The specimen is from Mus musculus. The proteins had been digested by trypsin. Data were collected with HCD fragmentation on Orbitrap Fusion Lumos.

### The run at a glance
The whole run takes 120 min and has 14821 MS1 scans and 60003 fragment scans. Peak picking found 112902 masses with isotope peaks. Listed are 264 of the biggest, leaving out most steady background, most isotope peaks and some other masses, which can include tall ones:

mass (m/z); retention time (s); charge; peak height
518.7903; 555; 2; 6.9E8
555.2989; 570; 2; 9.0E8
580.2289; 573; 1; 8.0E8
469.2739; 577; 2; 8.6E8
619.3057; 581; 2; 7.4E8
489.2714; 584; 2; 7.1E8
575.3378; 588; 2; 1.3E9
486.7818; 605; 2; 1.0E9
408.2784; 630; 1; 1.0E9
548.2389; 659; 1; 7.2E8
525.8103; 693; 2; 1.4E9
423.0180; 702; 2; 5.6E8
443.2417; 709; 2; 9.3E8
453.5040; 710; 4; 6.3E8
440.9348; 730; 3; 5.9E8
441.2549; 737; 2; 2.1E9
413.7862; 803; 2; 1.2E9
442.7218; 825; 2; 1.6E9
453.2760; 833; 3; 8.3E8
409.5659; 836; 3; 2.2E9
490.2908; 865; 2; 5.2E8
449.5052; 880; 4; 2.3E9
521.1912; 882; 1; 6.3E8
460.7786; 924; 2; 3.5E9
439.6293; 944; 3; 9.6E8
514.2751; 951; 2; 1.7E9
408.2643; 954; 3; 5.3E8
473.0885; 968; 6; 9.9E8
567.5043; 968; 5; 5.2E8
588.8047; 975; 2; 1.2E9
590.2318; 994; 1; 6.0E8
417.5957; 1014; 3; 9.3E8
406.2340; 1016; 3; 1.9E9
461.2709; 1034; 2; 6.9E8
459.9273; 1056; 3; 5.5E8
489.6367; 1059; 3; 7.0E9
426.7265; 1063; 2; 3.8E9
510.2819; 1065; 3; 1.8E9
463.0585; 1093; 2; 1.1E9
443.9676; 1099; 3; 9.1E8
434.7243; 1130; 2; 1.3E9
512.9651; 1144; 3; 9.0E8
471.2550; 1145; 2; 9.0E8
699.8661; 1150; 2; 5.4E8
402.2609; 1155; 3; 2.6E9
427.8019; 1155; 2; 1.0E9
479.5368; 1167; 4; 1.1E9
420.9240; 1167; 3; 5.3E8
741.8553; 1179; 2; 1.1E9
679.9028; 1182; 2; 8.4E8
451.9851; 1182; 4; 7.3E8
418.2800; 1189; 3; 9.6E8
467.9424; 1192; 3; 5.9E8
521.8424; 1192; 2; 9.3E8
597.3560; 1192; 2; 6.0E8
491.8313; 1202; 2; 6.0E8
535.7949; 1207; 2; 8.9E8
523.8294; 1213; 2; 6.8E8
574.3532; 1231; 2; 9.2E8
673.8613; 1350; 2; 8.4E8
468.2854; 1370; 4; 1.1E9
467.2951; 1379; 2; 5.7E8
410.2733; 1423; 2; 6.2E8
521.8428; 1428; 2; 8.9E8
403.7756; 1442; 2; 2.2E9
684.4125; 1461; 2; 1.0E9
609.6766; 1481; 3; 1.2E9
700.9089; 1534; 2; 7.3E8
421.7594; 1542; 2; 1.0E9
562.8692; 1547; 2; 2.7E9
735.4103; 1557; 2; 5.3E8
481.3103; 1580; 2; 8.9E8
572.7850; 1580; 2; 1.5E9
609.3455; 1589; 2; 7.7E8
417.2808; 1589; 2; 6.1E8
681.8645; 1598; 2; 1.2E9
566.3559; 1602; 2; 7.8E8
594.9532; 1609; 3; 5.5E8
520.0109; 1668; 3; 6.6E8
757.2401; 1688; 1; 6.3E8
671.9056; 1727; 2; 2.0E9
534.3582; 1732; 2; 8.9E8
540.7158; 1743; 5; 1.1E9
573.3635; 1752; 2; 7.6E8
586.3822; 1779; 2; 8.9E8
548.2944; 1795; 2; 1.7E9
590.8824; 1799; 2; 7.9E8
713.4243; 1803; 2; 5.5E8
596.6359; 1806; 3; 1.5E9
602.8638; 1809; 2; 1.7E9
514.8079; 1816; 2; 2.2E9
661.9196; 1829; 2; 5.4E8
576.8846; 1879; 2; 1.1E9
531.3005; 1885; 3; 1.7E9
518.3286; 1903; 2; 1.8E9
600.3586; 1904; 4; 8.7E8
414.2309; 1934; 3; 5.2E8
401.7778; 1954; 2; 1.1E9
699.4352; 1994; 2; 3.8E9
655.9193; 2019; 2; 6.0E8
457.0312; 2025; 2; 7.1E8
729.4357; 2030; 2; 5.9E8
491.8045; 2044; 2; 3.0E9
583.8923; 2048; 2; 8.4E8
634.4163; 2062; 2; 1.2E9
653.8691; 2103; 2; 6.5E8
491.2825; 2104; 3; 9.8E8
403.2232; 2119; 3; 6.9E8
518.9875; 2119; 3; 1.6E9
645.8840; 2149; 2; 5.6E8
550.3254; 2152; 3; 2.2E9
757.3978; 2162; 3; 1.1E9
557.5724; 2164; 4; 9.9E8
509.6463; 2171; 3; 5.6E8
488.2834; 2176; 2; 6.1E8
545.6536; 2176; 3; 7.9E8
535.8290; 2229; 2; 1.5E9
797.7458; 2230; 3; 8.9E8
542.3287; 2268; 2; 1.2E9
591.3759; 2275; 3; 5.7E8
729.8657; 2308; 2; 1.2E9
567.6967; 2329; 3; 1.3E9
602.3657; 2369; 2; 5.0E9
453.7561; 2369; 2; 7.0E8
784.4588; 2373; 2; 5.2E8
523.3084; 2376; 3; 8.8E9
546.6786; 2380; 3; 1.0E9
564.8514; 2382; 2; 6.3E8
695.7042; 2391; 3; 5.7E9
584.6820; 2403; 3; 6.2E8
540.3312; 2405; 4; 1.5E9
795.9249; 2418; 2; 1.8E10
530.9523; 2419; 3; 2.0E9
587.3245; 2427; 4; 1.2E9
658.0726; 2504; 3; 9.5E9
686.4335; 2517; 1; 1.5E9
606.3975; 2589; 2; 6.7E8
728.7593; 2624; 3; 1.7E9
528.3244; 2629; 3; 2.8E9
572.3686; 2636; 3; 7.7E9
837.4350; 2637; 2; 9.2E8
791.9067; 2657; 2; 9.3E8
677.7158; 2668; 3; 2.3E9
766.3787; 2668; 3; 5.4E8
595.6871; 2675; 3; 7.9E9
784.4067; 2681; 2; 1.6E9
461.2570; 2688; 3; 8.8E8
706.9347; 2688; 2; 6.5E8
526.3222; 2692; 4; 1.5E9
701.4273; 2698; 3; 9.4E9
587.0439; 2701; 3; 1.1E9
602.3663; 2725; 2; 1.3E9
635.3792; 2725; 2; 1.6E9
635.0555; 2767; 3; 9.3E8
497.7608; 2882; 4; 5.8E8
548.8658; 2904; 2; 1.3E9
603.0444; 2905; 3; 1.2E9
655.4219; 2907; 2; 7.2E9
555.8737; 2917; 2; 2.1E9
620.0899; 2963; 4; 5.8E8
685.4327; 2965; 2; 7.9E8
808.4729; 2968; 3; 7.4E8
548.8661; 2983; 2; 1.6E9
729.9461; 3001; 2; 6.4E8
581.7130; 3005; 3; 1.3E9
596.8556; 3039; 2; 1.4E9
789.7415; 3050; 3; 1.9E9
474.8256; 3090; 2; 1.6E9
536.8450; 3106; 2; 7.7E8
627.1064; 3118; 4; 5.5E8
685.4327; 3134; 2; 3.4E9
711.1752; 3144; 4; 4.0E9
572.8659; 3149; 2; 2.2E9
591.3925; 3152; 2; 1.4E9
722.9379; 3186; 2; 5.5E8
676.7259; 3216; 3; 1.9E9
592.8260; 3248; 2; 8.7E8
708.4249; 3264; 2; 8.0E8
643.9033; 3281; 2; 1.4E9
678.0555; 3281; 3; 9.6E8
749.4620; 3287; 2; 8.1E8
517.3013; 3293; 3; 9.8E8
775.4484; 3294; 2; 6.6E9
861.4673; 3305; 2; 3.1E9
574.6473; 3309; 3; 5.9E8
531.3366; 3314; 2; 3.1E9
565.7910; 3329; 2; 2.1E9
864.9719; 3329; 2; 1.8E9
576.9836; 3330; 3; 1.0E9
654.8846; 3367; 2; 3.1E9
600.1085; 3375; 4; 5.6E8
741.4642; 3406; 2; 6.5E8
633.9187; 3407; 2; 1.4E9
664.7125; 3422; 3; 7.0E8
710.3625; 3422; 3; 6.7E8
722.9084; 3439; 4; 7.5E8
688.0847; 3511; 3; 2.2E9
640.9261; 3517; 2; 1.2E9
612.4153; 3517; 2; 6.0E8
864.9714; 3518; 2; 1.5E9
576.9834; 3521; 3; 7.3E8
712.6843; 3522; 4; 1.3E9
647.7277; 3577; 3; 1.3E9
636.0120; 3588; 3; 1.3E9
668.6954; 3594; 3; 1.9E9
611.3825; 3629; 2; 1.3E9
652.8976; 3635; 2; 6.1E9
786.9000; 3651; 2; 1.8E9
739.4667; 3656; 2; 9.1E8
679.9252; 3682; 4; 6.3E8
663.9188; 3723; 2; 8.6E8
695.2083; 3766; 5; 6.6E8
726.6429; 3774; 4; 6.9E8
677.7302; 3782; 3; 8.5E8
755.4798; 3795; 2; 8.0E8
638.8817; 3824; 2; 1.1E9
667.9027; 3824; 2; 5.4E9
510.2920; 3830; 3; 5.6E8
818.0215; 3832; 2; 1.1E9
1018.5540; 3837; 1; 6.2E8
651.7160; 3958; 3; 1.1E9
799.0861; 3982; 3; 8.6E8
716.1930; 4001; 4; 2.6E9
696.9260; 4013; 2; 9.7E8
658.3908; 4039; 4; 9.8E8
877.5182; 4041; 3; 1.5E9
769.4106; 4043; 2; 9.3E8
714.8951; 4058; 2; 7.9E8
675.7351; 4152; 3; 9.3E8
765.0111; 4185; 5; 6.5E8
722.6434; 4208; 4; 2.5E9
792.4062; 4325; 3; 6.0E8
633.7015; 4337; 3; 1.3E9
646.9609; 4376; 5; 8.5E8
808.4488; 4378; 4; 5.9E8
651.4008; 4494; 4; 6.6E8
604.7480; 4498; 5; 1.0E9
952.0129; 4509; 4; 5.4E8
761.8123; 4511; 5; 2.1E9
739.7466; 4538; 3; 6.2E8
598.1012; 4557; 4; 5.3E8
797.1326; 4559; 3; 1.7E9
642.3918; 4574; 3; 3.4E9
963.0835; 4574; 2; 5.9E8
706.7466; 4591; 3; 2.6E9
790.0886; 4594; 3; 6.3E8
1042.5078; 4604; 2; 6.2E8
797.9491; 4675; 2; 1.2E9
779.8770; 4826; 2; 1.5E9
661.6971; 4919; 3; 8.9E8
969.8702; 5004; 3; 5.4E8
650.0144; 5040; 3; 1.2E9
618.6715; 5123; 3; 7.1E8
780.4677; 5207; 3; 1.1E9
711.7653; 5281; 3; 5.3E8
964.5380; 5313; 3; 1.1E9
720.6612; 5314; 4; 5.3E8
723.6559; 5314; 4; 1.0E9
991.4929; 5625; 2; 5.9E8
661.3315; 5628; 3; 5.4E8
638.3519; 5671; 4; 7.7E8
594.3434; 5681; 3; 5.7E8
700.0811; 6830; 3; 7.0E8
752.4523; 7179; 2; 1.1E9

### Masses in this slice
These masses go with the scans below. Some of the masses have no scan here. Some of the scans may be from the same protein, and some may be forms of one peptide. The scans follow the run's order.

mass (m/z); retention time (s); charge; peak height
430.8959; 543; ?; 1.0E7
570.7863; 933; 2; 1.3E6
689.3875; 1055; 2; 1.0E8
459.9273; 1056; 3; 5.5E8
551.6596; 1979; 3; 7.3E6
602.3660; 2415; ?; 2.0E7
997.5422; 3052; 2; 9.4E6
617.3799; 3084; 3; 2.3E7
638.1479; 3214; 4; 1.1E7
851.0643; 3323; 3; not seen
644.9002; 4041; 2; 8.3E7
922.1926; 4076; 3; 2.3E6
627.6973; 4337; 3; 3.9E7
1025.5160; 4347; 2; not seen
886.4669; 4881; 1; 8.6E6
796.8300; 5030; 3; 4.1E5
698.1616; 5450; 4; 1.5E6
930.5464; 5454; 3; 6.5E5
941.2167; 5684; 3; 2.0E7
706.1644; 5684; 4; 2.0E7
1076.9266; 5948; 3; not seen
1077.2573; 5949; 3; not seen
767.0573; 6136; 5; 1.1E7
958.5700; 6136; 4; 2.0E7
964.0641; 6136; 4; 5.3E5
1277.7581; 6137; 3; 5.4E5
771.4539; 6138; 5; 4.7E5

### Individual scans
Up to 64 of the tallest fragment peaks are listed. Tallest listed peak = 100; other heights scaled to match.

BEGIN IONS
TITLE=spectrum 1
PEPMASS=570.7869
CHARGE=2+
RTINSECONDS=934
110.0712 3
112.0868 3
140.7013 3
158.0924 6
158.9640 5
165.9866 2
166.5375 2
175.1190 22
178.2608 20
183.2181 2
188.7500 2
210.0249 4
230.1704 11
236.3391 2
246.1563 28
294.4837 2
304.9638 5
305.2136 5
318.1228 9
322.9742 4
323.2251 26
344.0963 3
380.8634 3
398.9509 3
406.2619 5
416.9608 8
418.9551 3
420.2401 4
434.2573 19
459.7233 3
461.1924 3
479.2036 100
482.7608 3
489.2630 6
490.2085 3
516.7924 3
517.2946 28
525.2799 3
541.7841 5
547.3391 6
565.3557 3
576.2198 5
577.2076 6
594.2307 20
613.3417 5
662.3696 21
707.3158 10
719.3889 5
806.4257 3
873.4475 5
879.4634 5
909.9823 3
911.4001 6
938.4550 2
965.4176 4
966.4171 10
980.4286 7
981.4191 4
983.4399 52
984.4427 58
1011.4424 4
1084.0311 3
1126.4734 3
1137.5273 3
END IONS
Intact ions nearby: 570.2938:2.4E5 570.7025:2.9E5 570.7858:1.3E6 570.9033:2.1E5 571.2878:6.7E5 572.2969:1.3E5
Candidate sequences: {"[+304.2071]-ELDGSC[+57.0215]R": 0.99}
From: Dipeptidase 1 (Dpep1, P31428)
Matched peaks: 175.12: y1 +R; 479.20: y4 +GSC[+57.0215]; 594.23: y5 +D; 707.32: y6 +L; 434.26: b1 +[+304.2071]-E; 547.34: b2 +L; 662.37: b3 +D; 719.39: b4 +G; 806.43: b5 +S; 158.09: y1-17; 318.12: y2-17; 461.19: y4-18; 576.22: y5-18; 577.21: y5-17; 406.26: a1; 112.09: imm. R-17; 305.21: cleaved tag

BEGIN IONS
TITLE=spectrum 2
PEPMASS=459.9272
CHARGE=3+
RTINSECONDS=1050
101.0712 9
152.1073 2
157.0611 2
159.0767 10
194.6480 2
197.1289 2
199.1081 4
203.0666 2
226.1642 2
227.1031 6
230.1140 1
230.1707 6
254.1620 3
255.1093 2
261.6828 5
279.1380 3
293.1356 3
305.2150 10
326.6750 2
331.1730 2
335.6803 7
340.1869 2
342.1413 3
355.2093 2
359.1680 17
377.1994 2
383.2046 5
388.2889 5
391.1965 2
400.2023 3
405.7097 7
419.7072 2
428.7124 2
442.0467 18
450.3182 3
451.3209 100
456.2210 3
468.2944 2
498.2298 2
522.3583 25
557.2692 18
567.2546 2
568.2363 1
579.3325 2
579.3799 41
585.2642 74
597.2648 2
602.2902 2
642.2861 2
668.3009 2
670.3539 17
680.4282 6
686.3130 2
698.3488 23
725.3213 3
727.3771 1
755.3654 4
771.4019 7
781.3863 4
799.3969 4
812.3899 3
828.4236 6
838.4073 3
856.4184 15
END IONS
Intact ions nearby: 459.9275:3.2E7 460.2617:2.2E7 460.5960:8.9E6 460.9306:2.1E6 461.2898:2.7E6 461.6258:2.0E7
Candidate sequences: {"SDRPELTGAK[+304.2071]": 0.99}
From: Electron transfer flavoprotein subunit alpha, mitochondrial (Etfa, Q99LC5)
Matched peaks: 451.32: y1 +K[+304.2071]; 226.16: y1(2+); 522.36: y2 +A; 261.68: y2(2+); 579.38: y3 +G; 680.43: y4 +T; 203.07: b2 +SD; 359.17: b3 +R; 456.22: b4 +P; 585.26: b5 +E; 293.14: b5(2+); 698.35: b6 +L; 799.40: b7 +T; 400.20: b7(2+); 856.42: b8 +G; 428.71: b8(2+); 342.14: b3-17; 567.25: b5-18; 568.24: b5-17; 781.39: b7-18; 391.20: b7-18(2+); 838.41: b8-18; 419.71: b8-18(2+); 331.17: a3; 557.27: a5; 670.35: a6; 771.40: a7; 828.42: a8; 159.08: int. TG; 199.11: int. PE-28; 227.10: int. PE; 230.11: int. TGA; 254.16: int. RP; 340.19: int. PEL; 383.20: int. RPE; 498.23: int. DRPE; 305.22: cleaved tag

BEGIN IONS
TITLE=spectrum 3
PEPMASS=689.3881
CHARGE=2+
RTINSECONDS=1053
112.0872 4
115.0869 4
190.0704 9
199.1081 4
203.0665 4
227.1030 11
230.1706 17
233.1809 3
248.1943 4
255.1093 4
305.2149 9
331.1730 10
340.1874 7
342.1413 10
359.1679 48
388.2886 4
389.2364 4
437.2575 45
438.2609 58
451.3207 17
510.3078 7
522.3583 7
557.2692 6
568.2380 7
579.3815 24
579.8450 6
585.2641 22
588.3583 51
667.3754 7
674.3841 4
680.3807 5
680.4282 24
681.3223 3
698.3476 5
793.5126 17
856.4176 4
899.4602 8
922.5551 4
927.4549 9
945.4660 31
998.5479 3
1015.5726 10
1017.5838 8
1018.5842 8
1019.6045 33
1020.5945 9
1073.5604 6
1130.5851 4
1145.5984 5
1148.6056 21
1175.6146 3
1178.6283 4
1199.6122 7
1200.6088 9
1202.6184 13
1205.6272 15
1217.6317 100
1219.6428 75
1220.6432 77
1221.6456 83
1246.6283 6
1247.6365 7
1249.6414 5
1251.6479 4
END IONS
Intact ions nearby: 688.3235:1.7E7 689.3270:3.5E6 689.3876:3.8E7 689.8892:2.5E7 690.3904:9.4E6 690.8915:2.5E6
The same neutral mass as scan 2, in a different charge state and at about the same time. Shared peaks include that scan's b3, b5, b6, b8, y1, y2, y3 and y4.
Candidate sequences: {"SDRPELTGAK[+304.2071]": 0.99}
From: Electron transfer flavoprotein subunit alpha, mitochondrial (Etfa, Q99LC5)
Matched peaks: 451.32: y1 +K[+304.2071]; 522.36: y2 +A; 579.38: y3 +G; 680.43: y4 +T; 793.51: y5 +L; 922.56: y6 +E; 1019.60: y7 +P; 510.31: y7(2+); 588.36: y8(2+) +R; 203.07: b2 +SD; 359.17: b3 +R; 585.26: b5 +PE; 698.35: b6 +L; 856.42: b8 +TG; 927.45: b9 +A; 579.85: y8-17(2+); 342.14: b3-17; 568.24: b5-17; 681.32: b6-17; 331.17: a3; 557.27: a5; 899.46: a9; 680.38: precursor-18(2+); 340.19: int. PEL; 112.09: imm. R-17; 305.21: cleaved tag

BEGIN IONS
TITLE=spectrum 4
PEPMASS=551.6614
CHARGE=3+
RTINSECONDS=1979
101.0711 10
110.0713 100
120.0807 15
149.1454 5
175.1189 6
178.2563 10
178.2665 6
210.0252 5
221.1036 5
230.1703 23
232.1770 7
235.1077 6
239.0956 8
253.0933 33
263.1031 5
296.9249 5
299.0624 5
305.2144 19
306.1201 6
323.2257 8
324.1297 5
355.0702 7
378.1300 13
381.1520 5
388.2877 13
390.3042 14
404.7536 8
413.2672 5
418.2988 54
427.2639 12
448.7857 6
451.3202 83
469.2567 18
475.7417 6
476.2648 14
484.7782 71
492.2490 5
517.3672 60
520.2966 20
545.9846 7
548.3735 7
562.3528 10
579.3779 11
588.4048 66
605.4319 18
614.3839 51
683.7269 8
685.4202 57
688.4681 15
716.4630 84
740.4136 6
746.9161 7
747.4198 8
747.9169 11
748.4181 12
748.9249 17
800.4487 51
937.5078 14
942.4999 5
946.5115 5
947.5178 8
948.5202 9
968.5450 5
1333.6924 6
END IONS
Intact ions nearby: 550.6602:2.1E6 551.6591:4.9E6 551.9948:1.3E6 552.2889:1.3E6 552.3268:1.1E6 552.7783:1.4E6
Candidate sequences: {"[+304.2071]-LVAQHDAYK[+304.2071]": 0.99}
From: Electron transfer flavoprotein subunit alpha, mitochondrial (Etfa, Q99LC5)
Matched peaks: 451.32: y1 +K[+304.2071]; 614.38: y2 +Y; 685.42: y3 +A; 800.45: y4 +D; 937.51: y5 +H; 469.26: y5(2+); 418.30: b1 +[+304.2071]-L; 517.37: b2 +V; 588.40: b3 +A; 716.46: b4 +Q; 427.26: b5(2+) +H; 968.55: b6 +D; 484.78: b6(2+); 520.30: b7(2+) +A; 476.26: b6-17(2+); 390.30: a1; 688.47: a4; 545.98: precursor-17(3+); 235.11: int. AY; 253.09: int. HD; 324.13: int. HDA; 381.15: int. QHD; 101.07: imm. Q; 110.07: imm. H; 305.21: cleaved tag

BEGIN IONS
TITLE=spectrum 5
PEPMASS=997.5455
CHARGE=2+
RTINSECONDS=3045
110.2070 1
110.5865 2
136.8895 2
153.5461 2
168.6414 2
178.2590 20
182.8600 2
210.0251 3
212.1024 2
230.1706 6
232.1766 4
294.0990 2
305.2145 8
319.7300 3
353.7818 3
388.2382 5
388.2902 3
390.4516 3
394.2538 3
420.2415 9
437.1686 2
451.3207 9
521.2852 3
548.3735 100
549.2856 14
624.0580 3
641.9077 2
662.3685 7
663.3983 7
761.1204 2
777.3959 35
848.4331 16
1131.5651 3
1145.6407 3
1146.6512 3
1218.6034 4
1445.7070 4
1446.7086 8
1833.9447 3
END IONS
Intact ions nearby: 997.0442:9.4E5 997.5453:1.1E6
Candidate sequences: no peptide assigned
Part of the spectrum fits: [+304.2071]-DEIDAPNASLDPK[+304.2071]/2 at m/z 997.04, with 451.32: y1; 548.37: y2; 549.29: b2; 662.37: b3; 663.40: y3; 777.40: b4; 848.43: b5; 1145.64: y8; 1445.71: b11

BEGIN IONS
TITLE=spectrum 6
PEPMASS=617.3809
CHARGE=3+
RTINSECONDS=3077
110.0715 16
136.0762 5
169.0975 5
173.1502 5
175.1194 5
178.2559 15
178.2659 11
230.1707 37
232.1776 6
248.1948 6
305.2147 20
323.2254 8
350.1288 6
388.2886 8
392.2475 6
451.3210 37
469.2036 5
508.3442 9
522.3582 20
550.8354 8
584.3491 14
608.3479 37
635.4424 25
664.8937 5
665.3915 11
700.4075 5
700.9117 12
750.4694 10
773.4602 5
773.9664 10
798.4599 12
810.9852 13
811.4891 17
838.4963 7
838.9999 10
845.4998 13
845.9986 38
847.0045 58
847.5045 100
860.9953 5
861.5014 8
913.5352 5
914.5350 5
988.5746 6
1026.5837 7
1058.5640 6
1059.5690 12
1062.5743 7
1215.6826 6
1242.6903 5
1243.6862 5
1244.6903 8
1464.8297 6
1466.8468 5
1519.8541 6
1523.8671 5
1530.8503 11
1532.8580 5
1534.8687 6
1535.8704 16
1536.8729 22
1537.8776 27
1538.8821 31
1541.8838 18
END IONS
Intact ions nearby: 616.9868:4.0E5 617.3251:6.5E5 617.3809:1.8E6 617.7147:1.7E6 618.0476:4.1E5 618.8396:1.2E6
Candidate sequences: {"[+304.2071]-SK[+304.2071]FEDLAK[+304.2071]": 0.99}
From: High mobility group protein B2 (Hmgb2, P30681)
Matched peaks: 451.32: y1 +K[+304.2071]; 522.36: y2 +A; 635.44: y3 +L; 750.47: y4 +D; 1026.58: y6 +FE; 392.25: b1 +[+304.2071]-S; 550.84: b4(2+) +K[+304.2071]FE; 1215.68: b5 +D; 608.35: b5(2+); 664.89: b6(2+) +L; 700.41: b7(2+) +A; 861.50: y5-18; 305.21: cleaved tag

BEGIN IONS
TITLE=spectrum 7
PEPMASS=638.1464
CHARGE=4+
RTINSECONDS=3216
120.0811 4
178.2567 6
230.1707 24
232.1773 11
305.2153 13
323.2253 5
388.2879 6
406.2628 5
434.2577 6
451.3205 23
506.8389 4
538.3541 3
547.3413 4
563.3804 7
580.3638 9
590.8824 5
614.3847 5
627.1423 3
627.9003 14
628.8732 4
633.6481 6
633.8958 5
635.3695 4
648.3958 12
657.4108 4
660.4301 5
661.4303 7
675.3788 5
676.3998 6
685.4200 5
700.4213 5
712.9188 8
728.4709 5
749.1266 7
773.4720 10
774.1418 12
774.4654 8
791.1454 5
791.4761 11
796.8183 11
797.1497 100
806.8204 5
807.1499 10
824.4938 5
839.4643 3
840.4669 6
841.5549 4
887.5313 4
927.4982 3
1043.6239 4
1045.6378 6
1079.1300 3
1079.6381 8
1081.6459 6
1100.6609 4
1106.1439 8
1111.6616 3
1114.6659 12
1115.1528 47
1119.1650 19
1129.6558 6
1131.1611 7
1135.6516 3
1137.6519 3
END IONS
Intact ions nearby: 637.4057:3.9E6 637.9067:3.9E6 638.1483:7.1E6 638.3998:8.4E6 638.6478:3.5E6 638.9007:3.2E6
Candidate sequences: {"[+304.2071]-TQTLK[+304.2071]DELK[+304.2071]EK[+304.2071]": 0.99}
From: Prostaglandin-H2 D-isomerase (Ptgds, O09114)
Matched peaks: 451.32: y1 +K[+304.2071]; 580.36: y2 +E; 506.84: y3(2+) +K[+304.2071]; 563.38: y4(2+) +L; 627.90: y5(2+) +E; 685.42: y6(2+) +D; 406.26: b1 +[+304.2071]-T; 635.37: b3 +QT; 590.88: b5(2+) +LK[+304.2071]; 648.40: b6(2+) +D; 712.92: b7(2+) +E; 657.41: b9(3+) +LK[+304.2071]; 700.42: b10(3+) +E; 633.65: precursor-18(4+); 633.90: precursor-17(4+); 305.22: cleaved tag

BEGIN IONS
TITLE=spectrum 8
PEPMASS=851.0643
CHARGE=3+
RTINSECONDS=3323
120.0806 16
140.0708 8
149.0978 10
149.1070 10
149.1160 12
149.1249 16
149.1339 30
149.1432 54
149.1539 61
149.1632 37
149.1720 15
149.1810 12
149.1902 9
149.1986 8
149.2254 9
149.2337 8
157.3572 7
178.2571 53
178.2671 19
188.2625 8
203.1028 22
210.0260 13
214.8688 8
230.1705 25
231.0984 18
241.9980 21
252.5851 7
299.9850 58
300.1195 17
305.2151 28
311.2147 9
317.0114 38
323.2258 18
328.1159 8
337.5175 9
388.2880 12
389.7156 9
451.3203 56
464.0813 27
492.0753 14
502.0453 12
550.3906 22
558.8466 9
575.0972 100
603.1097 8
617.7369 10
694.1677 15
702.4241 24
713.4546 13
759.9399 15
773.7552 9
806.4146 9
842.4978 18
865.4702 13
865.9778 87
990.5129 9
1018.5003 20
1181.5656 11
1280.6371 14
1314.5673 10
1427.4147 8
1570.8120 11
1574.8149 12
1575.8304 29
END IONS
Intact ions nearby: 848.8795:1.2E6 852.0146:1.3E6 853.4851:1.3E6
Candidate sequences: unassigned

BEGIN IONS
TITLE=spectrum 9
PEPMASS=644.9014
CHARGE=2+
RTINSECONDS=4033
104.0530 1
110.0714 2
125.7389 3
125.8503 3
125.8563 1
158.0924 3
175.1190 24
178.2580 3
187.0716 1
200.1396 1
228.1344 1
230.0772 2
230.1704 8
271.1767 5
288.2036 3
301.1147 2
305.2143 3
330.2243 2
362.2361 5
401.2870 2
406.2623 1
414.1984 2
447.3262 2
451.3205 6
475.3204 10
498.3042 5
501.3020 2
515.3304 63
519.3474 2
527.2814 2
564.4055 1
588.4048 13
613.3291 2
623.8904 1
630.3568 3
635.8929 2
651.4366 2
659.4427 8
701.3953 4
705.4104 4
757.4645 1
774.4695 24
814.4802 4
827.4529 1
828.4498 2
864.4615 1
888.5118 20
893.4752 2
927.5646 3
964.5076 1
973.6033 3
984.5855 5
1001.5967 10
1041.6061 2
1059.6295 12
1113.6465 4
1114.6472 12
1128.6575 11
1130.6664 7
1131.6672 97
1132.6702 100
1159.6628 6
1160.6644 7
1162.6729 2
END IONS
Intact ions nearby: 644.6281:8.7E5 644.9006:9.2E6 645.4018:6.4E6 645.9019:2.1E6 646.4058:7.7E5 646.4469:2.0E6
Candidate sequences: {"[+304.2071]-GLLADNLIR": 0.99}
From: Dipeptidase 1 (Dpep1, P31428)
Matched peaks: 175.12: y1 +R; 288.20: y2 +I; 401.29: y3 +L; 515.33: y4 +N; 630.36: y5 +D; 701.40: y6 +A; 814.48: y7 +L; 927.56: y8 +L; 362.24: b1 +[+304.2071]-G; 475.32: b2 +L; 588.40: b3 +L; 659.44: b4 +A; 774.47: b5 +D; 888.51: b6 +N; 1001.60: b7 +L; 158.09: y1-17; 271.18: y2-17; 498.30: y4-17; 613.33: y5-17; 447.33: a2; 973.60: a7; 635.89: precursor-18(2+); 187.07: int. AD; 200.14: int. NL-28; 228.13: int. NL; 230.08: int. DN; 301.11: int. ADN; 414.20: int. LADN; 305.21: cleaved tag
Probable co-eluting peptide: [+304.2071]-TLEGMGAVHALRGEVVSIK[+304.2071]/4 at m/z 644.63, with 451.32: y1; 519.35: b2; 564.41: y2; 651.44: y3; 705.41: b4; 893.48: b6; 964.51: b7

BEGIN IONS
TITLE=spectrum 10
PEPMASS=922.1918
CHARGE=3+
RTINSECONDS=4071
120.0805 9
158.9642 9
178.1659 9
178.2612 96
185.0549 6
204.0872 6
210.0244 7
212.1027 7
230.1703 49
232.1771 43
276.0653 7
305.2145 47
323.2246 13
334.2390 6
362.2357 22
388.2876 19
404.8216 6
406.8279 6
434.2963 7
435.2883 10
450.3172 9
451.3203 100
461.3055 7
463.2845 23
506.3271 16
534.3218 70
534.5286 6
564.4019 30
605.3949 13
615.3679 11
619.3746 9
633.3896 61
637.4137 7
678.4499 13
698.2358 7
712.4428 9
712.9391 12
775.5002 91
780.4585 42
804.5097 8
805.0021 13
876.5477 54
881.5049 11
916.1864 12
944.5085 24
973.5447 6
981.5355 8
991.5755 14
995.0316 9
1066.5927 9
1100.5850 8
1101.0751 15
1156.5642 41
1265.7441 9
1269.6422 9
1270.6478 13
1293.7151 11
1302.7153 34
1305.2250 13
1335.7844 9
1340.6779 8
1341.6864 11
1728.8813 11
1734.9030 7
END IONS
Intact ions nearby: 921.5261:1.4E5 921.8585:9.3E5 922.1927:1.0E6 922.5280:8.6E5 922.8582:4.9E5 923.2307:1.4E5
Candidate sequences: none found
Part of the spectrum fits: [+304.2071]-GTAVFTC[+57.0215]DIAK[+304.2071]DTPNIK[+304.2071]/3 at m/z 921.86, with 451.32: y1; 463.28: b2; 534.32: b3; 564.40: y2; 633.39: b4; 678.45: y3; 775.50: y4; 780.46: b5; 876.55: y5; 881.50: b6; 991.58: y6; 1156.56: b8; 1269.64: b9; 1340.68: b10

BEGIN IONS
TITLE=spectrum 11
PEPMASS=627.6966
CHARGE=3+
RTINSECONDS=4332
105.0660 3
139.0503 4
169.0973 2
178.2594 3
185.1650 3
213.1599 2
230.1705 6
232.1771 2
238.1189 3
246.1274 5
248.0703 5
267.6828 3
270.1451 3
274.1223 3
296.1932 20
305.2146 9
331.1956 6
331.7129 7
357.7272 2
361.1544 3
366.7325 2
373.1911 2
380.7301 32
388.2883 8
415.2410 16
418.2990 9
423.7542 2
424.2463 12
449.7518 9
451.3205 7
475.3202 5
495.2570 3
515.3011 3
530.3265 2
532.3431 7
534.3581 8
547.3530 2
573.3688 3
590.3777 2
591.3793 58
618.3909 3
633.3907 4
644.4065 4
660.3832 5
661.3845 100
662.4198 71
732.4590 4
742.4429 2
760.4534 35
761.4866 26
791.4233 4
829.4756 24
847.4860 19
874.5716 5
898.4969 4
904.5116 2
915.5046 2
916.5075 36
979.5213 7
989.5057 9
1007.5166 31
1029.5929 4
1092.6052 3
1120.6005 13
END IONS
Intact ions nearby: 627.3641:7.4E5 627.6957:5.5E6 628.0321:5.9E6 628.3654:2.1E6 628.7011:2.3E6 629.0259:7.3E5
Candidate sequences: {"[+304.2071]-LGGEVSC[+57.0215]LVAGT[-18.0106]K[+304.2071]": 0.90}
From: Electron transfer flavoprotein subunit alpha, mitochondrial (Etfa, Q99LC5)
Matched peaks: 451.32: y1 +K[+304.2071]; 534.36: y2 +T[-18.0106]; 267.68: y2(2+); 591.38: y3 +G; 296.19: y3(2+); 662.42: y4 +A; 331.71: y4(2+); 761.49: y5 +V; 874.57: y6 +L; 418.30: b1 +[+304.2071]-L; 475.32: b2 +G; 532.34: b3 +G; 661.38: b4 +E; 760.45: b5 +V; 847.49: b6 +S; 1007.52: b7 +C[+57.0215]; 1120.60: b8 +L; 573.37: y3-18; 644.41: y4-18; 742.44: b5-18; 829.48: b6-18; 989.51: b7-18; 633.39: a4; 732.46: a5; 979.52: a7; 1092.61: a8; 185.17: int. LV-28; 213.16: int. LV; 246.13: int. C[+57.0215]L-28; 248.07: int. SC[+57.0215]; 274.12: int. C[+57.0215]L; 361.15: int. SC[+57.0215]L; 373.19: int. C[+57.0215]LV; 305.21: cleaved tag

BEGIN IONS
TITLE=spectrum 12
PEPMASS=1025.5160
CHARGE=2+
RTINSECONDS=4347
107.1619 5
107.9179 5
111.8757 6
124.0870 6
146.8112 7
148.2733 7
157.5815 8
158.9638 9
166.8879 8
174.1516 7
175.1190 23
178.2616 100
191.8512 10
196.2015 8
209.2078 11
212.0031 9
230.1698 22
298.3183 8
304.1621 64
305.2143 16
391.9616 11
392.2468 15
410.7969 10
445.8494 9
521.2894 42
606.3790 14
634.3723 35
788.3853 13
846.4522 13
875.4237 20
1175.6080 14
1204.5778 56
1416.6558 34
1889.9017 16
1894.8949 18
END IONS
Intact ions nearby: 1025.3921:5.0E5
Candidate sequences: {"[+304.2071]-SELPDSIESALQGDER": 0.99}
From: E3 ubiquitin-protein ligase (Hectd1, F8WIE5)
Matched peaks: 175.12: y1 +R; 304.16: y2 +E; 788.39: y7; 875.42: y8 +S; 1204.58: y11 +SIE; 1416.66: y13 +PD; 392.25: b1 +[+304.2071]-S; 521.29: b2 +E; 634.37: b3 +L; 846.45: b5 +PD; 1175.61: b8 +SIE; 606.38: a3; 305.21: cleaved tag

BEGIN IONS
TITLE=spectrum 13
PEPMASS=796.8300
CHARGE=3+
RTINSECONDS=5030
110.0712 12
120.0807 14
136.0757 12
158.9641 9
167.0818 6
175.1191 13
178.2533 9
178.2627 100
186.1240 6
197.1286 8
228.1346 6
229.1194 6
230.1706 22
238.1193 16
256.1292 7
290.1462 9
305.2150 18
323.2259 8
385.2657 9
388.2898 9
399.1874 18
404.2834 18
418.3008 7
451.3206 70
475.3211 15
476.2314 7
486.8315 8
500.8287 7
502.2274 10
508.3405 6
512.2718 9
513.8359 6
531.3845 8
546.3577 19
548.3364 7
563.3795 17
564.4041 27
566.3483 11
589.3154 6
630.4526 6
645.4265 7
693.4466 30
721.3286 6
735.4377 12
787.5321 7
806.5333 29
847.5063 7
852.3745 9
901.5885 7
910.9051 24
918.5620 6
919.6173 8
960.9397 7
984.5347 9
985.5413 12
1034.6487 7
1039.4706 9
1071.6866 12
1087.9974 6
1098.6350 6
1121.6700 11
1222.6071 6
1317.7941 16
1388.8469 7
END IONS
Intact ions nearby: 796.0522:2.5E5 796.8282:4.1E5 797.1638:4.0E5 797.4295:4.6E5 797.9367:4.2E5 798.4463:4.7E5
Candidate sequences: {"VAAK[+304.2071]LNVAPVSDIIEIK[+304.2071]": 0.99}
From: Electron transfer flavoprotein subunit alpha, mitochondrial (Etfa, Q99LC5)
Matched peaks: 451.32: y1 +K[+304.2071]; 564.40: y2 +I; 693.45: y3 +E; 806.53: y4 +I; 919.62: y5 +I; 1034.65: y6 +D; 1121.67: y7 +S; 1317.79: y9 +PV; 1388.85: y10 +A; 787.53: b5; 901.59: b6 +N; 500.83: b7(2+) +V; 1071.69: b8 +A; 735.44: b12(2+); 385.27: b5-18(2+); 399.19: int. PVSD; 512.27: int. PVSDI; 305.22: cleaved tag

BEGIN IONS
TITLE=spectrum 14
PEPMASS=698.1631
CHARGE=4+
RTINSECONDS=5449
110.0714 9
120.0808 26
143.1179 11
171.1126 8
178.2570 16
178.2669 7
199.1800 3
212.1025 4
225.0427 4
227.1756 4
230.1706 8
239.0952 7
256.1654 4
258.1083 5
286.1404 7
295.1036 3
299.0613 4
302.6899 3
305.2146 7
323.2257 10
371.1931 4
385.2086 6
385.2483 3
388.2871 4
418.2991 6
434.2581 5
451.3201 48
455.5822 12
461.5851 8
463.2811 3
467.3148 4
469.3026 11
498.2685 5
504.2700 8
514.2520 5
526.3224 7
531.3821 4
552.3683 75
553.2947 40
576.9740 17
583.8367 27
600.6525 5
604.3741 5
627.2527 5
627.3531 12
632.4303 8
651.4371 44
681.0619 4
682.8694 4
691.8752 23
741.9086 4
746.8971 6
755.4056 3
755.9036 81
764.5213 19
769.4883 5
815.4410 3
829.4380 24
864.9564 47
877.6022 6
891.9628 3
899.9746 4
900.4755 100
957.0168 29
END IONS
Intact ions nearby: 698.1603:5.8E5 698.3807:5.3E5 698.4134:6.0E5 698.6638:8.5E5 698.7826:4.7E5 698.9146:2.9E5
Candidate sequences: {"[+304.2071]-EAK[+304.2071]NDSEQFAALLLVTK[+304.2071]": 0.99}
From: Neurochondrin (Ncdn, Q9Z0E0)
Matched peaks: 451.32: y1 +K[+304.2071]; 552.37: y2 +T; 651.44: y3 +V; 764.52: y4 +L; 877.60: y5 +L; 434.26: b1 +[+304.2071]-E; 469.30: b3(2+) +AK[+304.2071]; 526.32: b4(2+) +N; 583.84: b5(2+) +D; 627.35: b6(2+) +S; 691.88: b7(2+) +E; 755.90: b8(2+) +Q; 829.44: b9(2+) +F; 864.96: b10(2+) +A; 900.48: b11(2+) +A; 957.02: b12(2+) +L; 682.87: b7-18(2+); 746.90: b8-18(2+); 891.96: b11-17(2+); 199.18: int. LL-28; 227.18: int. LL; 256.17: int. AAL; 258.11: int. EQ; 120.08: imm. F; 305.21: cleaved tag

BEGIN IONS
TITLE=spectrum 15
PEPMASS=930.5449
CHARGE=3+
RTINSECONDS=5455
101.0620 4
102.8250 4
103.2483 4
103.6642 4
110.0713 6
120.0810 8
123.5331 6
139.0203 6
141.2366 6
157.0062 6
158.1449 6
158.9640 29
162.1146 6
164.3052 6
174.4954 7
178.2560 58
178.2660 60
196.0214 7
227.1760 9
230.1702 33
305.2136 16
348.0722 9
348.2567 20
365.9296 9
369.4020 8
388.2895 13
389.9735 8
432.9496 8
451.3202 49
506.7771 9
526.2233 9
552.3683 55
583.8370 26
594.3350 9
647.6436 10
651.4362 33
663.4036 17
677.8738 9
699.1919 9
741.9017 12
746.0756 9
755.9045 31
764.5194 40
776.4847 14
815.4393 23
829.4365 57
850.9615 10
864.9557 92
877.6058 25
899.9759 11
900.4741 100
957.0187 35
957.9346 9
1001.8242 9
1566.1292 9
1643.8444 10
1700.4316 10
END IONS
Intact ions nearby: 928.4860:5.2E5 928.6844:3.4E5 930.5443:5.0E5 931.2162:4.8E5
The same neutral mass as scan 14, in a different charge state and at about the same time. Recurring here: that scan's b10(2+), b11(2+), b12(2+), y1, y2, y3, y4 and y5.
Candidate sequences: {"[+304.2071]-EAK[+304.2071]NDSEQFAALLLVTK[+304.2071]": 0.99}
From: Neurochondrin (Ncdn, Q9Z0E0)
Matched peaks: 451.32: y1 +K[+304.2071]; 552.37: y2 +T; 651.44: y3 +V; 764.52: y4 +L; 877.61: y5 +L; 583.84: b5(2+); 755.90: b8(2+) +SEQ; 829.44: b9(2+) +F; 864.96: b10(2+) +A; 900.47: b11(2+) +A; 957.02: b12(2+) +L; 227.18: int. LL; 120.08: imm. F; 305.21: cleaved tag

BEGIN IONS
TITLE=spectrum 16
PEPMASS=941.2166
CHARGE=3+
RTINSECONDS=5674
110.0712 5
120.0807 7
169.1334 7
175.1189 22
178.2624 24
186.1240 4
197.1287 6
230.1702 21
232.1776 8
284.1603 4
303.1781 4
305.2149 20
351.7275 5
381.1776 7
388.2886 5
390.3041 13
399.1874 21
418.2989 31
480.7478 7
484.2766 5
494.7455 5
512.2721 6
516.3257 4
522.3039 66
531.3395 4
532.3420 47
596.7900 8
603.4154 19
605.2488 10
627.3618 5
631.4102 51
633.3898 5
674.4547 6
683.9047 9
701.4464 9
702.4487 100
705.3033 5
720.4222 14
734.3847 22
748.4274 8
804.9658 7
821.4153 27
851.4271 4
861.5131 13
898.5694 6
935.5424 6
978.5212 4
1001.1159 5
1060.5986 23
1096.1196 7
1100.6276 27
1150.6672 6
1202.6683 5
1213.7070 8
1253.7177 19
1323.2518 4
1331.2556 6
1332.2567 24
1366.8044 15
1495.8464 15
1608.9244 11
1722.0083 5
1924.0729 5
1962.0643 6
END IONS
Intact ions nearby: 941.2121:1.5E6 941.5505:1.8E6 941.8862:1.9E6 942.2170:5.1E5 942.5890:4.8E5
Candidate sequences: {"[+304.2071]-LNVAPVSDIIEIK[+304.2071]SPDTFVR": 0.99}
From: Electron transfer flavoprotein subunit alpha, mitochondrial (Etfa, Q99LC5)
Matched peaks: 175.12: y1 +R; 522.30: y4 +TFV; 734.38: y6 +PD; 821.42: y7 +S; 1253.72: y8 +K[+304.2071]; 627.36: y8(2+); 1366.80: y9 +I; 683.90: y9(2+); 1495.85: y10 +E; 748.43: y10(2+); 1608.92: y11 +I; 804.97: y11(2+); 1722.01: y12 +I; 861.51: y12(2+); 1924.07: y14 +SD; 1060.60: y16(2+) +PV; 1096.12: y17(2+) +A; 1202.67: y19(2+) +NV; 418.30: b1 +[+304.2071]-L; 532.34: b2 +N; 631.41: b3 +V; 702.45: b4 +A; 898.57: b6 +PV; 1100.63: b8 +SD; 1213.71: b9 +I; 1001.12: b13(2+); 1150.67: b16(2+) +SPD; 390.30: a1; 603.42: a3; 674.45: a4; 935.54: precursor-17(3+); 169.13: int. PV-28; 197.13: int. PV; 284.16: int. PVS; 399.19: int. PVSD; 512.27: int. PVSDI; 120.08: imm. F; 305.21: cleaved tag

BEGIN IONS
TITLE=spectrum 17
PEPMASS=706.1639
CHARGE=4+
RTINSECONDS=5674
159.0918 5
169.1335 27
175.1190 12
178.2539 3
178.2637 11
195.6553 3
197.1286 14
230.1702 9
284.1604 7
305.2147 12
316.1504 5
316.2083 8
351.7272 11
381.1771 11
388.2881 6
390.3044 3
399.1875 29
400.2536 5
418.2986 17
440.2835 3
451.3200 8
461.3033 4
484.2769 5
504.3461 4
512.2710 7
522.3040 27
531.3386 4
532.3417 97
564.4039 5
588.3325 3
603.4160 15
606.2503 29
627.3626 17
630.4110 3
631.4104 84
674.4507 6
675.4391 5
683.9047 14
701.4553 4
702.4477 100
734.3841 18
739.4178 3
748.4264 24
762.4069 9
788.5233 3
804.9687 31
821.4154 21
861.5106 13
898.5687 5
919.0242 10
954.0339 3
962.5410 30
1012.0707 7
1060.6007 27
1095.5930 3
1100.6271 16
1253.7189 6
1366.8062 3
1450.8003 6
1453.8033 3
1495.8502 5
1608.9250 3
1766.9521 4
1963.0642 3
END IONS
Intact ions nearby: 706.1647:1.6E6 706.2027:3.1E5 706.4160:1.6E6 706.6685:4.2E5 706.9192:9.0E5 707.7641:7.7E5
The same neutral mass as scan 16, in a different charge state and at about the same time. Recurring here: that scan's y9, y9(2+), y10, y10(2+), y11, y11(2+), y12(2+) and y16(2+).
Candidate sequences: {"[+304.2071]-LNVAPVSDIIEIK[+304.2071]SPDTFVR": 0.99}
From: Electron transfer flavoprotein subunit alpha, mitochondrial (Etfa, Q99LC5)
Matched peaks: 175.12: y1 +R; 522.30: y4 +TFV; 734.38: y6 +PD; 821.42: y7 +S; 1253.72: y8 +K[+304.2071]; 627.36: y8(2+); 1366.81: y9 +I; 683.90: y9(2+); 1495.85: y10 +E; 748.43: y10(2+); 1608.93: y11 +I; 804.97: y11(2+); 861.51: y12(2+) +I; 919.02: y13(2+) +D; 962.54: y14(2+) +S; 1012.07: y15(2+) +V; 1060.60: y16(2+) +P; 418.30: b1 +[+304.2071]-L; 532.34: b2 +N; 631.41: b3 +V; 702.45: b4 +A; 898.57: b6 +PV; 1100.63: b8 +SD; 739.42: y10-18(2+); 954.03: y14-17(2+); 390.30: a1; 504.35: a2; 603.42: a3; 674.45: a4; 169.13: int. PV-28; 197.13: int. PV; 284.16: int. PVS; 316.15: int. SDI; 399.19: int. PVSD; 512.27: int. PVSDI; 675.44: int. EIK[+304.2071]; 788.52: int. IEIK[+304.2071]; 305.21: cleaved tag

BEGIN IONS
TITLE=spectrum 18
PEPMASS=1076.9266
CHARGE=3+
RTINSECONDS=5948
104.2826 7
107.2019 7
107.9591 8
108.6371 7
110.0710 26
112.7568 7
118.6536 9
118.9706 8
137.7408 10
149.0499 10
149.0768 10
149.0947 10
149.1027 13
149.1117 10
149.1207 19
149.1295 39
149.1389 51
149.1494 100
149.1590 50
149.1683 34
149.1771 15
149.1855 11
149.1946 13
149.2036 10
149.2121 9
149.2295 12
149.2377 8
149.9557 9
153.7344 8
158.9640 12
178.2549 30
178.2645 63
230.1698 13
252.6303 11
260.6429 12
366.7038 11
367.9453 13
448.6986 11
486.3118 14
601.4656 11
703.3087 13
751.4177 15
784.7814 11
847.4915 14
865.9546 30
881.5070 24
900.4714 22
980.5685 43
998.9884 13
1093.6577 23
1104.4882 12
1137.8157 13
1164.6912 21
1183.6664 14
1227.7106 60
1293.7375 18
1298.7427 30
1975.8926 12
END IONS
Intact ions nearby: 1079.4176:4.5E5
Candidate sequences: {"[+304.2071]-FQSTLVIAEHANDSLAPITLNTITAAGR": 0.90}
From: Electron transfer flavoprotein subunit alpha, mitochondrial (Etfa, Q99LC5)
Matched peaks: 1227.71: y12; 1298.74: y13 +A; 881.51: b5; 980.57: b6 +V; 1093.66: b7 +I; 1164.69: b8 +A; 1293.74: b9 +E; 751.42: b11(2+) +HA; 865.95: b13(2+) +ND; 900.47: b14-18(2+); 110.07: imm. H

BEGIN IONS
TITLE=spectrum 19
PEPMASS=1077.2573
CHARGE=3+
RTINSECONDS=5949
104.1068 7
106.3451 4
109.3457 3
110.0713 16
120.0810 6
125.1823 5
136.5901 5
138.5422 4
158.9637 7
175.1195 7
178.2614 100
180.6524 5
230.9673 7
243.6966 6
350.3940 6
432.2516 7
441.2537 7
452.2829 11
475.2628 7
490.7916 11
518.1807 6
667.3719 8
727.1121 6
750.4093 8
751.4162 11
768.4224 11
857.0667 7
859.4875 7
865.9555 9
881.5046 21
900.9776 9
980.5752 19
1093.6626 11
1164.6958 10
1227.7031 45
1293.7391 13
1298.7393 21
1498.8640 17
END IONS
Candidate sequences: {"[+304.2071]-FQSTLVIAEHANDSLAPITLNTITAAGR picked at isotope +1": 0.98}
From: Electron transfer flavoprotein subunit alpha, mitochondrial (Etfa, Q99LC5)
Matched peaks: 175.12: y1 +R; 475.26: y5; 1227.70: y12; 1298.74: y13 +A; 1498.86: y15 +SL; 452.28: b1 +[+304.2071]-F; 667.37: b3 +QS; 768.42: b4 +T; 881.50: b5 +L; 980.58: b6 +V; 1093.66: b7 +I; 1164.70: b8 +A; 1293.74: b9 +E; 751.42: b11(2+) +HA; 865.96: b13(2+) +ND; 750.41: b4-18; 110.07: imm. H; 120.08: imm. F

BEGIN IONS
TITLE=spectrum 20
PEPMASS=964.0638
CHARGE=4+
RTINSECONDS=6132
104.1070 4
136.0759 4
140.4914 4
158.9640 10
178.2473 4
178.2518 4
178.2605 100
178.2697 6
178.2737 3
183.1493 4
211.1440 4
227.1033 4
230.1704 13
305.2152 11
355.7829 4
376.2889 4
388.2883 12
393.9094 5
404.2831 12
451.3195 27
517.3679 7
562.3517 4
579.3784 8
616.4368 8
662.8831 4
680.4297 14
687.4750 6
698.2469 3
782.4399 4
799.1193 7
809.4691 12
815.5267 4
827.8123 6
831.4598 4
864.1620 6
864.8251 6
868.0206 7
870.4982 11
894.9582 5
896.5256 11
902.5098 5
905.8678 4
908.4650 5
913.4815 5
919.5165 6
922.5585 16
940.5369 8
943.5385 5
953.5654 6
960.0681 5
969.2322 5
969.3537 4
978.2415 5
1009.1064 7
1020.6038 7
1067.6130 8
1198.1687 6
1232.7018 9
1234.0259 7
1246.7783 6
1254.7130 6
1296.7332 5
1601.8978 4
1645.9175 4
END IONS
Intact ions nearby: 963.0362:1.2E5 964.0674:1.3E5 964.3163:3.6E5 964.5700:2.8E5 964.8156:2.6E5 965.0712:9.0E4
Candidate sequences: {"[+304.2071]-VLVAQHDAYK[+304.2071]GLLPEELTPLILETQK[+304.2071] plus a sodium ion in place of a proton (+21.982 Da), site not determined": 0.90}
From: Electron transfer flavoprotein subunit alpha, mitochondrial (Etfa, Q99LC5)
Matched peaks: 451.32: y1 +K[+304.2071]; 579.38: y2 +Q; 680.43: y3 +T; 809.47: y4 +E; 922.56: y5 +L; 870.50: y12(2+); 905.87: y18(3+); 404.28: b1 +[+304.2071]-V; 517.37: b2 +L; 616.44: b3 +V; 687.48: b4 +A; 815.53: b5 +Q; 1067.61: b7 +HD; 1009.11: b13(2+); 902.51: b19(3+); 562.35: y2-17; 376.29: a1; 782.44: int. DAYK[+304.2071]; 136.08: imm. Y; 305.22: cleaved tag

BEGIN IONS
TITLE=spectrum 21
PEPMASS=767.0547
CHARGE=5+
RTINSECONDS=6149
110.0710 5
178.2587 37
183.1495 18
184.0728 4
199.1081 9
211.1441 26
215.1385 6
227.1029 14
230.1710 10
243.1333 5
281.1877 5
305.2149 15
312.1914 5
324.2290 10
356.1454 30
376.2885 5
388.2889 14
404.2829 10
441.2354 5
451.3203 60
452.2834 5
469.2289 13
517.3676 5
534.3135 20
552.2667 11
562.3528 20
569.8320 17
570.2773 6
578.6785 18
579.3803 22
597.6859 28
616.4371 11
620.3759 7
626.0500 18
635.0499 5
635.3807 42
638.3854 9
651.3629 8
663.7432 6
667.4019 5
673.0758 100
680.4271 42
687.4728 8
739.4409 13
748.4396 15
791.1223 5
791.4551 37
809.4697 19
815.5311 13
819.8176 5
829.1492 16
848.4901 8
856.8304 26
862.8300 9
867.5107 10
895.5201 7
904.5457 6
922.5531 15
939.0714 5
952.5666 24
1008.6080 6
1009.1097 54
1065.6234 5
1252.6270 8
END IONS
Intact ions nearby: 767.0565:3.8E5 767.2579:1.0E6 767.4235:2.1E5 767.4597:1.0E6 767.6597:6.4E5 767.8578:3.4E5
Against scan 20, this peptide measures about 21.99 Da lighter. The peaks in common include that scan's b4, b5, b13(2+), y1, y2, y3, y4 and y5.
Candidate sequences: {"[+304.2071]-VLVAQHDAYK[+304.2071]GLLPEELTPLILETQK[+304.2071]": 0.99}
From: Electron transfer flavoprotein subunit alpha, mitochondrial (Etfa, Q99LC5)
Matched peaks: 451.32: y1 +K[+304.2071]; 579.38: y2 +Q; 680.43: y3 +T; 809.47: y4 +E; 922.55: y5 +L; 404.28: b1 +[+304.2071]-V; 517.37: b2 +L; 616.44: b3 +V; 687.47: b4 +A; 815.53: b5 +Q; 534.31: b7(2+) +HD; 569.83: b8(2+) +A; 651.36: b9(2+) +Y; 867.51: b10(2+) +K[+304.2071]; 578.68: b10(3+); 597.69: b11(3+) +G; 952.57: b12(2+) +L; 635.38: b12(3+); 1009.11: b13(2+) +L; 673.08: b13(3+); 748.44: b15(3+) +PE; 791.46: b16(3+) +E; 829.15: b17(3+) +L; 862.83: b18(3+) +T; 562.35: y2-17; 904.55: y5-18; 376.29: a1; 183.15: int. LP-28; 199.11: int. TP; 211.14: int. LP; 215.14: int. LT; 227.10: int. PE; 243.13: int. EL; 312.19: int. LTP; 324.23: int. LLP; 356.15: int. PEE; 441.24: int. ELTP; 469.23: int. LPEE; 570.28: int. PEELT; 667.40: int. PLILET; 110.07: imm. H; 305.21: cleaved tag

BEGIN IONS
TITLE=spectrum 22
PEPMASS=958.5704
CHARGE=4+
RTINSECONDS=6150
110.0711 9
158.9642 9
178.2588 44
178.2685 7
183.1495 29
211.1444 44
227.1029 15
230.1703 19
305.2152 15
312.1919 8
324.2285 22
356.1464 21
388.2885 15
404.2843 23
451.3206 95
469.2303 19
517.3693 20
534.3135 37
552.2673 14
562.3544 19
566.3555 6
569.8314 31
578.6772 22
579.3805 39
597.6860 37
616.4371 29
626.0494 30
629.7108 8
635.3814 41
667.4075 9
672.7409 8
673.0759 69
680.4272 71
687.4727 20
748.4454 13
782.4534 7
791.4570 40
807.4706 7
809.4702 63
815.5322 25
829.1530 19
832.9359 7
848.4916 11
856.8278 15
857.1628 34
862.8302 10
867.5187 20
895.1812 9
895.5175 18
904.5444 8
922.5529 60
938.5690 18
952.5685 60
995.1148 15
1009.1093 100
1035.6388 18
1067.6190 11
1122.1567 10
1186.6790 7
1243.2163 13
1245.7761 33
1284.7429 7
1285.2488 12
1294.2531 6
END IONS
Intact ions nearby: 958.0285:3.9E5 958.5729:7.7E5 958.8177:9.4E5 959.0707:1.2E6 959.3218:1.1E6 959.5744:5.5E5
The same neutral mass as scan 21, in a different charge state and at about the same time. Shared peaks include that scan's b16(3+), b17(3+), b18(3+), y1, y2, y3, y4 and y5.
Candidate sequences: {"[+304.2071]-VLVAQHDAYK[+304.2071]GLLPEELTPLILETQK[+304.2071]": 0.99}
From: Electron transfer flavoprotein subunit alpha, mitochondrial (Etfa, Q99LC5)
Matched peaks: 451.32: y1 +K[+304.2071]; 579.38: y2 +Q; 680.43: y3 +T; 809.47: y4 +E; 922.55: y5 +L; 1035.64: y6 +I; 1245.78: y8 +PL; 404.28: b1 +[+304.2071]-V; 517.37: b2 +L; 616.44: b3 +V; 687.47: b4 +A; 815.53: b5 +Q; 1067.62: b7 +HD; 534.31: b7(2+); 569.83: b8(2+) +A; 867.52: b10(2+) +YK[+304.2071]; 578.68: b10(3+); 597.69: b11(3+) +G; 952.57: b12(2+) +L; 635.38: b12(3+); 1009.11: b13(2+) +L; 673.08: b13(3+); 1122.16: b15(2+) +PE; 748.45: b15(3+); 1186.68: b16(2+) +E; 791.46: b16(3+); 1243.22: b17(2+) +L; 829.15: b17(3+); 862.83: b18(3+) +T; 895.18: b19(3+) +P; 562.35: y2-17; 904.54: y5-18; 566.36: y7-17(2+); 1284.74: b18-18(2+); 183.15: int. LP-28; 211.14: int. LP; 227.10: int. PE; 312.19: int. LTP; 324.23: int. LLP; 356.15: int. PEE; 469.23: int. LPEE; 667.41: int. AYK[+304.2071]; 110.07: imm. H; 305.22: cleaved tag; 895.52: b19(3+) M+1; 1285.25: b18-18(2+) M+1

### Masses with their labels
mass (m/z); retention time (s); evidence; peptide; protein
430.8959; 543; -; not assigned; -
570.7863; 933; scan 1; [+304.2071]-ELDGSC[+57.0215]R; Dpep1
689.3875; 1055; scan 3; SDRPELTGAK[+304.2071]; Etfa
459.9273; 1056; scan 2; SDRPELTGAK[+304.2071]; Etfa
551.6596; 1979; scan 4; [+304.2071]-LVAQHDAYK[+304.2071]; Etfa
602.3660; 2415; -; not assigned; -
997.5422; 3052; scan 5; not assigned; -
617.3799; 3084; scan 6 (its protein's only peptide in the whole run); [+304.2071]-SK[+304.2071]FEDLAK[+304.2071]; Hmgb2 (rests on one peptide)
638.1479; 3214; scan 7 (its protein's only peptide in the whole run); [+304.2071]-TQTLK[+304.2071]DELK[+304.2071]EK[+304.2071]; Ptgds (rests on one peptide)
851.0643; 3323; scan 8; not assigned; -
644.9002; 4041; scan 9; [+304.2071]-GLLADNLIR; Dpep1
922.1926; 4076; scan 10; not assigned; -
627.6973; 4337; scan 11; [+304.2071]-LGGEVSC[+57.0215]LVAGT[-18.0106]K[+304.2071]; Etfa
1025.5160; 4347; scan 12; [+304.2071]-SELPDSIESALQGDER; Hectd1
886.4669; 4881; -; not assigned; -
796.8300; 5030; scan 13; VAAK[+304.2071]LNVAPVSDIIEIK[+304.2071]; Etfa
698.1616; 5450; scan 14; [+304.2071]-EAK[+304.2071]NDSEQFAALLLVTK[+304.2071]; Ncdn
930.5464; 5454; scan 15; [+304.2071]-EAK[+304.2071]NDSEQFAALLLVTK[+304.2071]; Ncdn
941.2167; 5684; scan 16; [+304.2071]-LNVAPVSDIIEIK[+304.2071]SPDTFVR; Etfa
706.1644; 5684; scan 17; [+304.2071]-LNVAPVSDIIEIK[+304.2071]SPDTFVR; Etfa
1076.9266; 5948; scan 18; [+304.2071]-FQSTLVIAEHANDSLAPITLNTITAAGR; Etfa
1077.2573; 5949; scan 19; [+304.2071]-FQSTLVIAEHANDSLAPITLNTITAAGR picked at isotope +1; Etfa
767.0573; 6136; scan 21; [+304.2071]-VLVAQHDAYK[+304.2071]GLLPEELTPLILETQK[+304.2071]; Etfa
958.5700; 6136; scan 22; [+304.2071]-VLVAQHDAYK[+304.2071]GLLPEELTPLILETQK[+304.2071]; Etfa
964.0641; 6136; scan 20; [+304.2071]-VLVAQHDAYK[+304.2071]GLLPEELTPLILETQK[+304.2071] with a sodium ion in place of a proton (+21.982 Da) (unlocalised); Etfa
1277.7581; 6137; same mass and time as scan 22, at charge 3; [+304.2071]-VLVAQHDAYK[+304.2071]GLLPEELTPLILETQK[+304.2071]; Etfa
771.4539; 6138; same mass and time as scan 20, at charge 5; [+304.2071]-VLVAQHDAYK[+304.2071]GLLPEELTPLILETQK[+304.2071] with a sodium ion in place of a proton (+21.982 Da) (unlocalised); Etfa

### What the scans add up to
- Scans 1 and 9: 2 peptides of Dipeptidase 1 (Dpep1, P31428). These scans cover residues 340-348 and 372-378 of its 410 residues.
- Scans 2, 3, 4, 11, 13, 16, 17, 18, 19, 20, 21 and 22: 7 peptides of Electron transfer flavoprotein subunit alpha, mitochondrial (Etfa, Q99LC5). These scans cover residues 19-59, 76-101, 123-146 and 207-216 of its 333 residues.